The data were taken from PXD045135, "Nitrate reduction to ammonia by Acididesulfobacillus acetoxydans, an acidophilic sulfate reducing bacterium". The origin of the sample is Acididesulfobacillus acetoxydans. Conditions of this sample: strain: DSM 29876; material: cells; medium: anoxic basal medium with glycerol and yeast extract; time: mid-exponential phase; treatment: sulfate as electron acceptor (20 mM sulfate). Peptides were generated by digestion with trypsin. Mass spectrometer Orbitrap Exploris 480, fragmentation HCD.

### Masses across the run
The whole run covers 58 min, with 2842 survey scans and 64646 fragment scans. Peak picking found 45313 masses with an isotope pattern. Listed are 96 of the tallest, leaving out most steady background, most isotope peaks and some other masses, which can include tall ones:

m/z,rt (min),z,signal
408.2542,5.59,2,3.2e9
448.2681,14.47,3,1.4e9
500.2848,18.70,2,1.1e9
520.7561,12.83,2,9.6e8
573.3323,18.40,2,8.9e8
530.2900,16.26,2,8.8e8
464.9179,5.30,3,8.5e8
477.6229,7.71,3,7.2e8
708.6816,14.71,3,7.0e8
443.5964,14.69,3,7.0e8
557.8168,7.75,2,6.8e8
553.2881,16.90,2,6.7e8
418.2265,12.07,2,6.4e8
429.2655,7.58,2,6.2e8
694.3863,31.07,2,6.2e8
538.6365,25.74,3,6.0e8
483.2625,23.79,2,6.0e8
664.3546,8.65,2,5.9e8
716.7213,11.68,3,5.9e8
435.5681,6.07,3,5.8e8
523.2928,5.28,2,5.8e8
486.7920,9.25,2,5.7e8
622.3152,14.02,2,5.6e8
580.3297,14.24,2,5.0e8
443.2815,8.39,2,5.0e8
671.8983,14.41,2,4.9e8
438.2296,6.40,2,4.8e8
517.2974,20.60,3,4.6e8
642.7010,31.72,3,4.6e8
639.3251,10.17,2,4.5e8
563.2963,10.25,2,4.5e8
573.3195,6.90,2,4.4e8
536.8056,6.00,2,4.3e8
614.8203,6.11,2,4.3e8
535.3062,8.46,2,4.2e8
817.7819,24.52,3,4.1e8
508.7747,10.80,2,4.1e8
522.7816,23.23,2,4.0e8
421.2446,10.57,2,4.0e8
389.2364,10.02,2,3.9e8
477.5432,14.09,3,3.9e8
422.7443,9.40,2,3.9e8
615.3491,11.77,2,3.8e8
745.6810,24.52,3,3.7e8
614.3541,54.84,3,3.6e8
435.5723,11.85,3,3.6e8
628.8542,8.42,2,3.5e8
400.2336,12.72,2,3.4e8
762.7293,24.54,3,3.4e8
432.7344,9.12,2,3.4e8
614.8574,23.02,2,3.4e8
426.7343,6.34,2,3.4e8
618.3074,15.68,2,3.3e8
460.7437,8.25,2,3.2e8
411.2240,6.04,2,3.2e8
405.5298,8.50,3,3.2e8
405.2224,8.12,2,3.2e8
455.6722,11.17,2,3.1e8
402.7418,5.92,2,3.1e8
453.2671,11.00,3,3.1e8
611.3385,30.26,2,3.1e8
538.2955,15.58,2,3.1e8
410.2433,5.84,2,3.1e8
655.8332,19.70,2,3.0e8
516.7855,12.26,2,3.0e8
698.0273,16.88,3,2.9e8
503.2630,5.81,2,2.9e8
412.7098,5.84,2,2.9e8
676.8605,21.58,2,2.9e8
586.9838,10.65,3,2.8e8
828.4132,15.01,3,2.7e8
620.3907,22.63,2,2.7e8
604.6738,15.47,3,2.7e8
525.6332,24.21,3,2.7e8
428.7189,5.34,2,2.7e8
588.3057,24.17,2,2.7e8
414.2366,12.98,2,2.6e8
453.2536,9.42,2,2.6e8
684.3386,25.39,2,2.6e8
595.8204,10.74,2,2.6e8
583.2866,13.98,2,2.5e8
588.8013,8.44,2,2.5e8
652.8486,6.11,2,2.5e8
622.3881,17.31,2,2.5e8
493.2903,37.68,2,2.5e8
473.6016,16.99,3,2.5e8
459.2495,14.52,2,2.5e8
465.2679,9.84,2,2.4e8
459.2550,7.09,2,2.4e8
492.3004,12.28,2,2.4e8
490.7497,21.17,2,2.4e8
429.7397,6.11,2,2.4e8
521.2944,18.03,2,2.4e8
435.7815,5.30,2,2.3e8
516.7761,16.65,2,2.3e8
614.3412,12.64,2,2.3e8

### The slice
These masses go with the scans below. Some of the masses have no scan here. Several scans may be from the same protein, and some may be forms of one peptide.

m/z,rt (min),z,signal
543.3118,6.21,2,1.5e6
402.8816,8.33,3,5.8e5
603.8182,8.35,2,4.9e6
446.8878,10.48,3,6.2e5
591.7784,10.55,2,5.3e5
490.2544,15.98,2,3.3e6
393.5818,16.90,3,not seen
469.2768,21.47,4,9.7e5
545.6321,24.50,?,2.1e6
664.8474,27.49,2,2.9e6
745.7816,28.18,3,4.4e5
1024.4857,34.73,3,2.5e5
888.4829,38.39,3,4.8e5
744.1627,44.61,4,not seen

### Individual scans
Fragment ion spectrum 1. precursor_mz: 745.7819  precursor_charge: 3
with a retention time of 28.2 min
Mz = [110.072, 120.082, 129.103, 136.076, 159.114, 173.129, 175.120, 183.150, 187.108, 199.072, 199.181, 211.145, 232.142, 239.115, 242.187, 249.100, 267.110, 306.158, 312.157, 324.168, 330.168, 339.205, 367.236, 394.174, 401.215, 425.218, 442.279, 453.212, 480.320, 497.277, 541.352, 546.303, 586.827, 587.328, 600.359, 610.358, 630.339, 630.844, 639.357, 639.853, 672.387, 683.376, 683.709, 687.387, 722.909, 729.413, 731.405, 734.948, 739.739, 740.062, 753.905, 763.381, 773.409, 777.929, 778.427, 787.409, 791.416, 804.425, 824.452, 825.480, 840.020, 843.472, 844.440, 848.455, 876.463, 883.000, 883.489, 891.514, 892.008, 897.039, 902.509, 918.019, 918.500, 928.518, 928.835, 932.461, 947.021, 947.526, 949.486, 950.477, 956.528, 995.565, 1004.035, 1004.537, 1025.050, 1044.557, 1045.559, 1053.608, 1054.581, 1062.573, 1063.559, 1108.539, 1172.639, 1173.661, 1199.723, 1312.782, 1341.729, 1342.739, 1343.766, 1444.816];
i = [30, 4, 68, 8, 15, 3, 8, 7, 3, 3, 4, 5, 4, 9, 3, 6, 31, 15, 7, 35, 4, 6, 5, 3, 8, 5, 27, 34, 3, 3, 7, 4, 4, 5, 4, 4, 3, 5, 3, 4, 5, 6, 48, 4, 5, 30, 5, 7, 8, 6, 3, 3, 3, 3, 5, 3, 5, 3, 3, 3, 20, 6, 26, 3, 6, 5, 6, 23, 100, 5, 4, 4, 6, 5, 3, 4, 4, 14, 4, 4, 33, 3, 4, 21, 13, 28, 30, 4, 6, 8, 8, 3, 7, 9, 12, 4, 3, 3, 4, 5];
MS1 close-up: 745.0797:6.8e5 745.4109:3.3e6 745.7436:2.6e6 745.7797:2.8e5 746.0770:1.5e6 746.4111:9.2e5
Peptide call: ESILNPIGVLPISQQVKKGSK
ID confidence: 90%
Alternative assignments: none
Fragment assignments: y1-18 at 129.103; b2-18 at 199.072; b3-18 at 312.157; b3 at 330.168; y11^2 at 600.359; y14^2 at 734.948; b8 at 824.452; y16^2 at 840.020; y17^2 at 897.039; y11 at 1199.723; y12 at 1312.782; b14-17 at 1444.816
Likely co-fragmented peptide: SVHEPLQTGLKSIDGMVPIGR (3+), giving y1 at 175.120; b2 at 187.108; y2 at 232.142; b3 at 324.168; y4 at 442.279; b4 at 453.212; y6 at 672.387; y7 at 729.413; y8 at 844.440; y10 at 1044.557

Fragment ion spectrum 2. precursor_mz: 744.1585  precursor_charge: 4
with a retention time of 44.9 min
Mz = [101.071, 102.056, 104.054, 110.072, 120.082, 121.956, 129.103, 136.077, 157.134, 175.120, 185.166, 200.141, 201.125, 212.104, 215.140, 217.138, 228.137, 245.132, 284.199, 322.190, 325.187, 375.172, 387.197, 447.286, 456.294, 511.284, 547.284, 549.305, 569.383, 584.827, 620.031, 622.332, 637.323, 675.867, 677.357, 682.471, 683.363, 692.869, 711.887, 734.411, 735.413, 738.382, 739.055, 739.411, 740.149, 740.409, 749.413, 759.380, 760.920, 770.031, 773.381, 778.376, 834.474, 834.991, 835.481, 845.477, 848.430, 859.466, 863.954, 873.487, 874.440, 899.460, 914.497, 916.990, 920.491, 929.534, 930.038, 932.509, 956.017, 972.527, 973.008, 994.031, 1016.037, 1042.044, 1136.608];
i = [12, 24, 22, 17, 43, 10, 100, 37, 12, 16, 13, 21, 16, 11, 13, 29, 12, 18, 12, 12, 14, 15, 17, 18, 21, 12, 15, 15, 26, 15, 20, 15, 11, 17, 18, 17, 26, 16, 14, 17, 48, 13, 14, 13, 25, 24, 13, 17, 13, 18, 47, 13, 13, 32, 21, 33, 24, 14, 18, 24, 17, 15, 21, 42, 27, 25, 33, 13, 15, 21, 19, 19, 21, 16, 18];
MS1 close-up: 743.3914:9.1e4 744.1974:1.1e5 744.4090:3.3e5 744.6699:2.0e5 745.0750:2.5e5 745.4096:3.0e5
Peptide call: TRATFAEALQDAEKYVGKTPNILALPR
ID confidence: 60%
Alternative assignments: other - 40%
Fragment assignments: Q immonium at 101.071; E immonium at 102.056; F immonium at 120.082; Y immonium at 136.077; y1 at 175.120; y8^2 at 447.286; y4 at 456.294; y5 at 569.383; y6 at 682.471; b7-18 at 759.380; b8 at 848.430

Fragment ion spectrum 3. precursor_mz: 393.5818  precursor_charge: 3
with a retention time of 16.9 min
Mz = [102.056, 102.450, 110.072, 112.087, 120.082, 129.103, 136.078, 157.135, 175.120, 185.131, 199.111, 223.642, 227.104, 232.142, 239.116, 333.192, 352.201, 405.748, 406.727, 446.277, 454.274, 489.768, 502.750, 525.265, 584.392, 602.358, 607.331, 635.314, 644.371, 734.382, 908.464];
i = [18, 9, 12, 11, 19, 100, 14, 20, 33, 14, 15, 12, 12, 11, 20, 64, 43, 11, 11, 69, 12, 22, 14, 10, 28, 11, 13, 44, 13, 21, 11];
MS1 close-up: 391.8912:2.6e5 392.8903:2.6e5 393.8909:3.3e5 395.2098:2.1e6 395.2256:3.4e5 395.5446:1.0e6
Peptide call: no reliable match

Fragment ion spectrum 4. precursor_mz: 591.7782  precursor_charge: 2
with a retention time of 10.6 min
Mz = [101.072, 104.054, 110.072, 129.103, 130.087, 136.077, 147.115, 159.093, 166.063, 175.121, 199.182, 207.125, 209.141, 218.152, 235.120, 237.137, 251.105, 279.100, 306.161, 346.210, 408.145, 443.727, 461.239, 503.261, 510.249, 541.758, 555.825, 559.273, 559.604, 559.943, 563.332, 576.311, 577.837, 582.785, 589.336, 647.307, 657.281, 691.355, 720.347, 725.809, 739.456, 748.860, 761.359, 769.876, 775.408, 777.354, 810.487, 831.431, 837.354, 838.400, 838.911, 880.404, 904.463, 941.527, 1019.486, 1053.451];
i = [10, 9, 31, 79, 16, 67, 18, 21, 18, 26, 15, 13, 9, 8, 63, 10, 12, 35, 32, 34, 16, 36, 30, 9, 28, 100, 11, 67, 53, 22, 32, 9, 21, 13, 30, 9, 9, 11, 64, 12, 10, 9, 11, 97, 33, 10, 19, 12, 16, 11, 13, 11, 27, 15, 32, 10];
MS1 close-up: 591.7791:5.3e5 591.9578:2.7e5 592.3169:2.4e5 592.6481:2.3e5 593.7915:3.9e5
Peptide call: YDEWKDAGAK
ID confidence: 99%
Alternative assignments: none
Fragment assignments: y1-18 at 129.103; y1-17 at 130.087; Y immonium at 136.077; y1 at 147.115; W immonium at 159.093; y2 at 218.152; a2 at 251.105; b2 at 279.100; y4 at 346.210; b3 at 408.145; y8-18^2 at 443.727; y5 at 461.239; y9^2 at 510.249; y6 at 589.336; y7 at 775.408; b6 at 837.354; y8 at 904.463; y9 at 1019.486

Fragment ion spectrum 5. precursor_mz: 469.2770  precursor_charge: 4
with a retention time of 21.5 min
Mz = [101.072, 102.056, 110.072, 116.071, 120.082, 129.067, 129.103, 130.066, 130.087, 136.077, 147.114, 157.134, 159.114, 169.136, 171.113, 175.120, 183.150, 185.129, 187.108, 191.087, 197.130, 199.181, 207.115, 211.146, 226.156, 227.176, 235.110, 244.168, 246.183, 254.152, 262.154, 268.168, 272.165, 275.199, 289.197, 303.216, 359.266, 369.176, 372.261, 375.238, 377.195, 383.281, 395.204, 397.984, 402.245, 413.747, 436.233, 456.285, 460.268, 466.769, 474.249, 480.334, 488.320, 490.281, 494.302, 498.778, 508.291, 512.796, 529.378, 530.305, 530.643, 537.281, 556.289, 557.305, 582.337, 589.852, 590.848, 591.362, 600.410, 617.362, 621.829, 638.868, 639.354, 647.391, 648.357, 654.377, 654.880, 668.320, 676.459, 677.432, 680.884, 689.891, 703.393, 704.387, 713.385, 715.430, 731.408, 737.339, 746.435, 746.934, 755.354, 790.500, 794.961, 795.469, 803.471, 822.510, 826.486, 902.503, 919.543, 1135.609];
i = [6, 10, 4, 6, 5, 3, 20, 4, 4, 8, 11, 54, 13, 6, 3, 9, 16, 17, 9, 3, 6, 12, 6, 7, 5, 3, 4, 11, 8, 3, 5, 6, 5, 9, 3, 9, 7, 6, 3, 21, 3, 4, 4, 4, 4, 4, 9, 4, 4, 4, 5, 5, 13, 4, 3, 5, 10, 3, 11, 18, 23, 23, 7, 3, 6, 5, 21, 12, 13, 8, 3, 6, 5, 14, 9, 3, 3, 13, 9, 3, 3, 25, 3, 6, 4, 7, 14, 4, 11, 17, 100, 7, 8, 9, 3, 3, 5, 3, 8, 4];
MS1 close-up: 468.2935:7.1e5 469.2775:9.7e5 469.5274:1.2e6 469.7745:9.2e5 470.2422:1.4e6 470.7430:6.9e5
Peptide call: VSVPLAELRPVPEDKPK
ID confidence: 99%
Alternative assignments: none
Fragment assignments: E immonium at 102.056; y1-18 at 129.103; y1-17 at 130.087; y1 at 147.114; a2 at 159.114; b2 at 187.108; y2-18 at 226.156; y2 at 244.168; b3-18 at 268.168; y3 at 372.261; y14^4 at 397.984; y12^3 at 460.268; y14^3 at 530.305; y14^3+i at 530.643; y10^2 at 589.852; y11^2 at 654.377; y11^2+i at 654.880; y12-18^2 at 680.884; y12^2 at 689.891; y6 at 713.385; y13^2 at 746.435; y13^2+i at 746.934; y14^2 at 794.961; y14^2+i at 795.469
Likely co-fragmented peptide: IIRPPVNEIISR (3+), giving y1 at 175.120; b2 at 227.176; y2 at 262.154; y3 at 375.238; b3 at 383.281; b4 at 480.334; y4 at 488.320; y5 at 617.362; b6 at 676.459; y6 at 731.408; b7 at 790.500; b8 at 919.543

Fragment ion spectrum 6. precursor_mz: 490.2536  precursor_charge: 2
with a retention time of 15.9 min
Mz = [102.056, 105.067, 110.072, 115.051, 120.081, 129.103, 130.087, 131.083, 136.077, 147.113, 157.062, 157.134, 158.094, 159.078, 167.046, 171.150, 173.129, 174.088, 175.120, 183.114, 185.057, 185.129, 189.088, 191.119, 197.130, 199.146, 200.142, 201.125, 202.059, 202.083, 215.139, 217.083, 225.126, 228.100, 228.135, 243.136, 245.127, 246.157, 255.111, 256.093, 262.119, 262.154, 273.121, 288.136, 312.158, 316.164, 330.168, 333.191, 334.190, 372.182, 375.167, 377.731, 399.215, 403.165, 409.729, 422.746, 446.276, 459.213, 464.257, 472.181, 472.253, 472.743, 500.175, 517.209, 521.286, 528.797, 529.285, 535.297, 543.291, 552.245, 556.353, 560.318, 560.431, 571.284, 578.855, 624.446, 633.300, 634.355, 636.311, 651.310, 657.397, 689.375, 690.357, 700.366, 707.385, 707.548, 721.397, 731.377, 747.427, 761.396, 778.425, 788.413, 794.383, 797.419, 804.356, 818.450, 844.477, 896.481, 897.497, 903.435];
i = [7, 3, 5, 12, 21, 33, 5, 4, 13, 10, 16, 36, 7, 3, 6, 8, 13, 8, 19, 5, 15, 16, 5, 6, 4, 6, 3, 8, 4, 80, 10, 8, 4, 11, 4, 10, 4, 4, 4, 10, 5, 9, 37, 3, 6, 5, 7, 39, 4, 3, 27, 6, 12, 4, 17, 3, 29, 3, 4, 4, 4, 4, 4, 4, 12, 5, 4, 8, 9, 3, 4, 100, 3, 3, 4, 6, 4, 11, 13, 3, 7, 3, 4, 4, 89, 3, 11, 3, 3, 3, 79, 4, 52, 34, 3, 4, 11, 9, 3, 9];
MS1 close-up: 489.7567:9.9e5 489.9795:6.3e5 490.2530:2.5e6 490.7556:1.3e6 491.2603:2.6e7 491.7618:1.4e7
Peptide call: SNAFNIASR
ID confidence: 99%
Alternative assignments: none
Fragment assignments: F immonium at 120.081; int AS-28 at 131.083; int IA-28 at 157.134; y1-17 at 158.094; int AS at 159.078; a2 at 174.088; y1 at 175.120; b2-17 at 185.057; int IA at 185.129; int NI-28 at 200.142; b2 at 202.083; int NI at 228.135; a3 at 245.127; b3-18 at 255.111; b3-17 at 256.093; int FN at 262.119; y2 at 262.154; b3 at 273.121; y3-17 at 316.164; y3 at 333.191; b4-17 at 403.165; y4 at 446.276; b5-17 at 517.209; y5-17 at 543.291; y5 at 560.318; y6-18 at 689.375; y6-17 at 690.357; y6 at 707.385; y7-17 at 761.396; y7 at 778.425

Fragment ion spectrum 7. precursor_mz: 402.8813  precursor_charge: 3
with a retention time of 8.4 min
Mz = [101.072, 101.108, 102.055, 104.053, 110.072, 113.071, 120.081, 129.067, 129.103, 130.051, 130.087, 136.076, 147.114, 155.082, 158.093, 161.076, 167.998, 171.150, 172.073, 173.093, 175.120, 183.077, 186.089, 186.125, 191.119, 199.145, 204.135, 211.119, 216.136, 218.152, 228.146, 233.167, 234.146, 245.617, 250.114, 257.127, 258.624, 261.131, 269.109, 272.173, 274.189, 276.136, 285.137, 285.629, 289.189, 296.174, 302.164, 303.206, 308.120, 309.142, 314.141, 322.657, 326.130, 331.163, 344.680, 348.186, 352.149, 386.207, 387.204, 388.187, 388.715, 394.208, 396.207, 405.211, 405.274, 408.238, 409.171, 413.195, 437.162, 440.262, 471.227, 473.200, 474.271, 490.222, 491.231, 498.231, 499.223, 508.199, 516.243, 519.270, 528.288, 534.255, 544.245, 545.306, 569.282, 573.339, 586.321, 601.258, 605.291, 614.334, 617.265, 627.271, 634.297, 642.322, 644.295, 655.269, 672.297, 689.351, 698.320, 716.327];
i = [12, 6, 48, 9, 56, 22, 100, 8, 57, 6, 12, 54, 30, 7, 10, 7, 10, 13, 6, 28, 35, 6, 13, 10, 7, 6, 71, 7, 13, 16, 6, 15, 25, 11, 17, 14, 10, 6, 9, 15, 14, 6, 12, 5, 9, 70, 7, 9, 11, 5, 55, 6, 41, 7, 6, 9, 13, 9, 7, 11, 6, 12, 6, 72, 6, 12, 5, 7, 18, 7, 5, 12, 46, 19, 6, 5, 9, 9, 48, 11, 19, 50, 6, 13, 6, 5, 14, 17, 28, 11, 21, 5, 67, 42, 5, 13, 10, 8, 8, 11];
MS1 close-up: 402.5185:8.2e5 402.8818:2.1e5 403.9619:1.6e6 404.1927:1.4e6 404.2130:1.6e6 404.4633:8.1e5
Peptide call: ARYQDVANAAK
ID confidence: 99%
Alternative assignments: none
Fragment assignments: Q immonium at 101.072; K immonium at 101.108; y1-18 at 129.103; y1-17 at 130.087; Y immonium at 136.076; y1 at 147.114; b2-17 at 211.119; y2 at 218.152; b2 at 228.146; y3 at 289.189; b5-17^2 at 309.142; y4-17 at 386.207; y5 at 474.271; b4 at 519.270; y6 at 573.339; b5-17 at 617.265; b5 at 634.297
Likely co-fragmented peptide: GMHFQAEGNSK (3+), giving y2 at 234.146; b3 at 326.130; y4 at 405.211; b4 at 473.200; y5 at 534.255; b5 at 601.258; y6 at 605.291; b6 at 672.297

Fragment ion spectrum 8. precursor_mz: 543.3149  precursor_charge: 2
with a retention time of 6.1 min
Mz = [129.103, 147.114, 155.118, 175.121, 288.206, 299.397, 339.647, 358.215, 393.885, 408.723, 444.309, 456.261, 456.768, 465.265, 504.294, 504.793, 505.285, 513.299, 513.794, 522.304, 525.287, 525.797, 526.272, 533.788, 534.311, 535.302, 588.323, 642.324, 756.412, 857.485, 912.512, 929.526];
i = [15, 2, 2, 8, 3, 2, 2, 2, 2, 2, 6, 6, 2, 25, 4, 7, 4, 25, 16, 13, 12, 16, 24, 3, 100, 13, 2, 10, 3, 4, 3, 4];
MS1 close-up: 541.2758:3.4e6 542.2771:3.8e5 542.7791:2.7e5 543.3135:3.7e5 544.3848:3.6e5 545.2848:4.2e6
Peptide call: RLEQDRLR
ID confidence: 98%
Alternative assignments: none
Fragment assignments: y1 at 175.121; y2 at 288.206; y6^2 at 408.723; y3 at 444.309; b7^2 at 456.261; y7^2 at 465.265; prec-18^2 at 534.311; b5 at 642.324; y7 at 929.526

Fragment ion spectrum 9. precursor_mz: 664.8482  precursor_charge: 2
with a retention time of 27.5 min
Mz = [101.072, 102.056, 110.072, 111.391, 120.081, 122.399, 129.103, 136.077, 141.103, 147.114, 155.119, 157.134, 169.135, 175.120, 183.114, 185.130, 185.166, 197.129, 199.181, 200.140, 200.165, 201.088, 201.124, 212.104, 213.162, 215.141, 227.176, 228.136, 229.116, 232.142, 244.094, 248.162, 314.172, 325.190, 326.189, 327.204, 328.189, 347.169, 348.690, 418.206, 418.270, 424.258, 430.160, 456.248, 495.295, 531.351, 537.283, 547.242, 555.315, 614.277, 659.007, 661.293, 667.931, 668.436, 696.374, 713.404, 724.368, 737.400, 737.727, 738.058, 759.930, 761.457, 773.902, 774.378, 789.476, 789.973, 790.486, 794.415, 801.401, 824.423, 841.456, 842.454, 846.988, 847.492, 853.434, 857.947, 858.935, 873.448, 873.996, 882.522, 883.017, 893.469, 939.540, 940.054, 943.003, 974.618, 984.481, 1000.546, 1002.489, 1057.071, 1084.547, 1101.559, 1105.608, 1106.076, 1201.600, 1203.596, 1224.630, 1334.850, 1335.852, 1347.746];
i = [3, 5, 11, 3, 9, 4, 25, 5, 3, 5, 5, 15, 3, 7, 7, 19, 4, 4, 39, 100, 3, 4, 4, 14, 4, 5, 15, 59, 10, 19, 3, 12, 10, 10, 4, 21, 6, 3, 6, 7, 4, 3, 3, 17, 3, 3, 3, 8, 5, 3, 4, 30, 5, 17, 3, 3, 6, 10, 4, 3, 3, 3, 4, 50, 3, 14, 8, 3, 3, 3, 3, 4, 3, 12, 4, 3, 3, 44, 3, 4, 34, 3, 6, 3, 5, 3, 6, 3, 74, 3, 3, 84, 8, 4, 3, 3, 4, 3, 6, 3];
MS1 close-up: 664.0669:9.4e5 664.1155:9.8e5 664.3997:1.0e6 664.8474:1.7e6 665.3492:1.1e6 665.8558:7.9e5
Peptide call: NIVEVINEADGR
ID confidence: 99%
Alternative assignments: none
Fragment assignments: E immonium at 102.056; y1 at 175.120; int IV-28 at 185.166; a2 at 200.140; int EA at 201.088; int IV at 213.162; b2 at 228.136; y2 at 232.142; int NE at 244.094; b3 at 327.204; int VEV at 328.189; y3 at 347.169; y4 at 418.206; int NEAD at 430.160; b4 at 456.248; b5 at 555.315; y6 at 661.293; y7 at 774.378; y8 at 873.448; b8-18 at 893.469; y9-18 at 984.481; y9 at 1002.489; y10 at 1101.559
Likely co-fragmented peptide: IIADGGEPAVARPVLLGITK (3+), giving y1 at 147.114; b2 at 227.176; y2 at 248.162; y4 at 418.270; y5 at 531.351; b9 at 824.423; y13 at 1334.850

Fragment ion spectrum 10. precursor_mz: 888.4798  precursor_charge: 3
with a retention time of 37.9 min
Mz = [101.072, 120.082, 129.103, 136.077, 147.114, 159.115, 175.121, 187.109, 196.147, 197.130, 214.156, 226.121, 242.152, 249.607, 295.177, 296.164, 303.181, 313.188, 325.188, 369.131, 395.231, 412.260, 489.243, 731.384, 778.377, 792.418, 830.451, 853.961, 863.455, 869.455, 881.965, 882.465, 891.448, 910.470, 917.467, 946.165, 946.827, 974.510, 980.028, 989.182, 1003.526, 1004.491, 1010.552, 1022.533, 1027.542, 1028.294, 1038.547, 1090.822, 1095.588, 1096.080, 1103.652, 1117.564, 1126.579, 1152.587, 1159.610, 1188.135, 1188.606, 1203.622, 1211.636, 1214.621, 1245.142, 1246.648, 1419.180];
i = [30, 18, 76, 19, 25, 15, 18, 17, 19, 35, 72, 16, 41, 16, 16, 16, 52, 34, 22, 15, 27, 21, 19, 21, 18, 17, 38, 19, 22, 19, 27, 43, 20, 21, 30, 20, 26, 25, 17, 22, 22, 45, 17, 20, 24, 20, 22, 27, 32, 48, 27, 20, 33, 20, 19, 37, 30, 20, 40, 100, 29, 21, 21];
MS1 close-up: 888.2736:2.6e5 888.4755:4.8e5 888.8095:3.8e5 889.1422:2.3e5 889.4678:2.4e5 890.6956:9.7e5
Peptide call: QIAVFTGYAKEIQPLSWEIADQR
ID confidence: 90%
Alternative assignments: none
Fragment assignments: a1 at 101.072; F immonium at 120.082; Y immonium at 136.077; y1 at 175.121; a2 at 214.156; int QP at 226.121; b2 at 242.152; b3-18 at 295.177; b3-17 at 296.164; y2 at 303.181; b3 at 313.188; b4-17 at 395.231; b4 at 412.260; y4 at 489.243; y6 at 731.384; b15^2 at 830.451; prec-18^3 at 882.465; y7 at 917.467; y8 at 1004.491; b18-18^2 at 1022.533; y9 at 1117.564; y19^2 at 1126.579; y21^2 at 1211.636; y10 at 1214.621; b22^2 at 1245.142

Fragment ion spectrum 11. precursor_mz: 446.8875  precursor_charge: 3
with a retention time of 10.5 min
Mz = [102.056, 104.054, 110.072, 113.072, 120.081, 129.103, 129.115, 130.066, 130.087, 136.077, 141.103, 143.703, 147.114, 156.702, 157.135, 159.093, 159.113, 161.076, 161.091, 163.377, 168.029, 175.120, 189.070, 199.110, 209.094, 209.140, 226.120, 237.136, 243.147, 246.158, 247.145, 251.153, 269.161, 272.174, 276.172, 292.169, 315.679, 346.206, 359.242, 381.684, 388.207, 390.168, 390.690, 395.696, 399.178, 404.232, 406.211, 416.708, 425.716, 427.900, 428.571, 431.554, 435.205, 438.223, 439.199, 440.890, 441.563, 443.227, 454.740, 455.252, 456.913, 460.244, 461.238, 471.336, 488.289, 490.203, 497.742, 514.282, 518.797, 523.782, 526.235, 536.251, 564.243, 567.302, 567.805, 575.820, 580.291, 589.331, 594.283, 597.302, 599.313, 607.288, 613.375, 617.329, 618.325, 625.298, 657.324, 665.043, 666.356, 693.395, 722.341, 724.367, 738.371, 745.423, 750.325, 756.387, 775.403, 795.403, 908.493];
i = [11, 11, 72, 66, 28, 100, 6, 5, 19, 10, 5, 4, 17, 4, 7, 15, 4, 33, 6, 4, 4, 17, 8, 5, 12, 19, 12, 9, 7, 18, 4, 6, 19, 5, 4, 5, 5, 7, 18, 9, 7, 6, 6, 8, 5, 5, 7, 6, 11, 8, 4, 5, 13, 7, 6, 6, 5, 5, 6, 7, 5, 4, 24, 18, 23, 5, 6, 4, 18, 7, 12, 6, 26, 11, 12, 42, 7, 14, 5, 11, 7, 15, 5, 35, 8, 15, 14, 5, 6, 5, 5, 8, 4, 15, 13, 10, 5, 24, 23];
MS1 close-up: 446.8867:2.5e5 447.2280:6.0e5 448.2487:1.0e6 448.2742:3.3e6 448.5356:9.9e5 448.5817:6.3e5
Against scan 4, the neutral mass is about 156.10 Da heavier. Recurring here: that scan's y1, y4, y5, y6 and y7. Moved by the same mass: scan 4's b2 to 435.205 (b3 here), b3 to 564.243 (b4 here).
Peptide call: RYDEWKDAGAK
ID confidence: 99%
Alternative assignments: none
Fragment assignments: E immonium at 102.056; y1-18 at 129.103; a1 at 129.115; y1-17 at 130.087; Y immonium at 136.077; y1 at 147.114; W immonium at 159.093; b3-18^2 at 209.094; y4 at 346.206; y7^2 at 388.207; b3 at 435.205; prec-18^3 at 440.890; y5-18 at 443.227; y5 at 461.238; a4 at 536.251; b4 at 564.243; y6 at 589.331; b5 at 750.325; y7 at 775.403

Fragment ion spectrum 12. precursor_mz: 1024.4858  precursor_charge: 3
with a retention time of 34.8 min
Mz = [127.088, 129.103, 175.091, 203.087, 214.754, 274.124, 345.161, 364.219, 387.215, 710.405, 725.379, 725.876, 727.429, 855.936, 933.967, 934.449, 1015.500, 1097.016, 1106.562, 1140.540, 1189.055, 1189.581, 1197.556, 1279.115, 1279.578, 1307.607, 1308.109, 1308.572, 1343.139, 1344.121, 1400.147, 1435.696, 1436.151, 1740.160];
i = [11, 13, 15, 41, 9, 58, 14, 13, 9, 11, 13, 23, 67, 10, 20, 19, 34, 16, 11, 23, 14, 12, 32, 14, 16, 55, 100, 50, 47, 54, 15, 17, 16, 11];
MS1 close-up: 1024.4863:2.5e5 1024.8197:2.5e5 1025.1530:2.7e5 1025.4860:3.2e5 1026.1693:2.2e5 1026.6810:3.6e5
Peptide call: AMALAGYNSYYGTGSDTPYFVDPLRGER
ID confidence: 90%
Alternative assignments: none
Fragment assignments: a2 at 175.091; b2 at 203.087; b3 at 274.124; y6^2 at 364.219; b4 at 387.215; y6-17 at 710.405; y12^2 at 725.379; y6 at 727.429; y17^2 at 933.967; y18^2 at 1015.500; y19^2 at 1097.016; y20^2 at 1140.540; y21-17^2 at 1189.055; y21^2 at 1197.556; y22^2 at 1279.115; y23^2 at 1307.607; y23^2+i at 1308.109; y24^2 at 1343.139

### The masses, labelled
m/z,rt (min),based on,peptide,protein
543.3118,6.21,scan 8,RLEQDRLR,mutS2
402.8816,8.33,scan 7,ARYQDVANAAK,Trimethylamine methyltransferase MttB (A0A8S0WF18)
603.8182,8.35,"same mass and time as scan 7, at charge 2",ARYQDVANAAK,Trimethylamine methyltransferase MttB (A0A8S0WF18)
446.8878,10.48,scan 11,RYDEWKDAGAK,Trimethylamine methyltransferase MttB (A0A8S0WF18)
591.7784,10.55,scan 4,YDEWKDAGAK,Trimethylamine methyltransferase MttB (A0A8S0WF18)
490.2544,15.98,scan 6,SNAFNIASR,mutS2
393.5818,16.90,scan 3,not assigned,-
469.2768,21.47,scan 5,VSVPLAELRPVPEDKPK,mutS2
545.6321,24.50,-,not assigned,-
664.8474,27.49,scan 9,NIVEVINEADGR,mutS2
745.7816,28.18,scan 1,ESILNPIGVLPISQQVKKGSK,LarA-like N-terminal domain-containing protein (A0A8S0XB46)
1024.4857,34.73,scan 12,AMALAGYNSYYGTGSDTPYFVDPLRGER,Trimethylamine methyltransferase MttB (A0A8S0WF18)
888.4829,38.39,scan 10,QIAVFTGYAKEIQPLSWEIADQR,LarA-like N-terminal domain-containing protein (A0A8S0XB46)
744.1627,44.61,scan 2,TRATFAEALQDAEKYVGKTPNILALPR (uncertain),"LarA-like N-terminal domain-containing protein (A0A8S0XB46), if the peptide is right"

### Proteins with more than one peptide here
- Scans 1 and 10: 2 peptides of LarA-like N-terminal domain-containing protein (DEACI_0069, A0A8S0XB46). These scans cover residues 45-65 and 261-283 of its 479 residues. Scan 2 may belong here too.
- Scans 4, 7, 11 and 12: 4 peptides of Trimethylamine methyltransferase MttB (DEACI_1255, A0A8S0WF18). These scans cover residues 89-116, 119-129 and 431-441 of its 485 residues.
- Scans 5, 6, 8 and 9: 4 peptides of Endonuclease MutS2 (mutS2, A0A8S0XAJ9). These scans cover residues 396-407, 487-495, 551-558 and 675-691 of its 789 residues.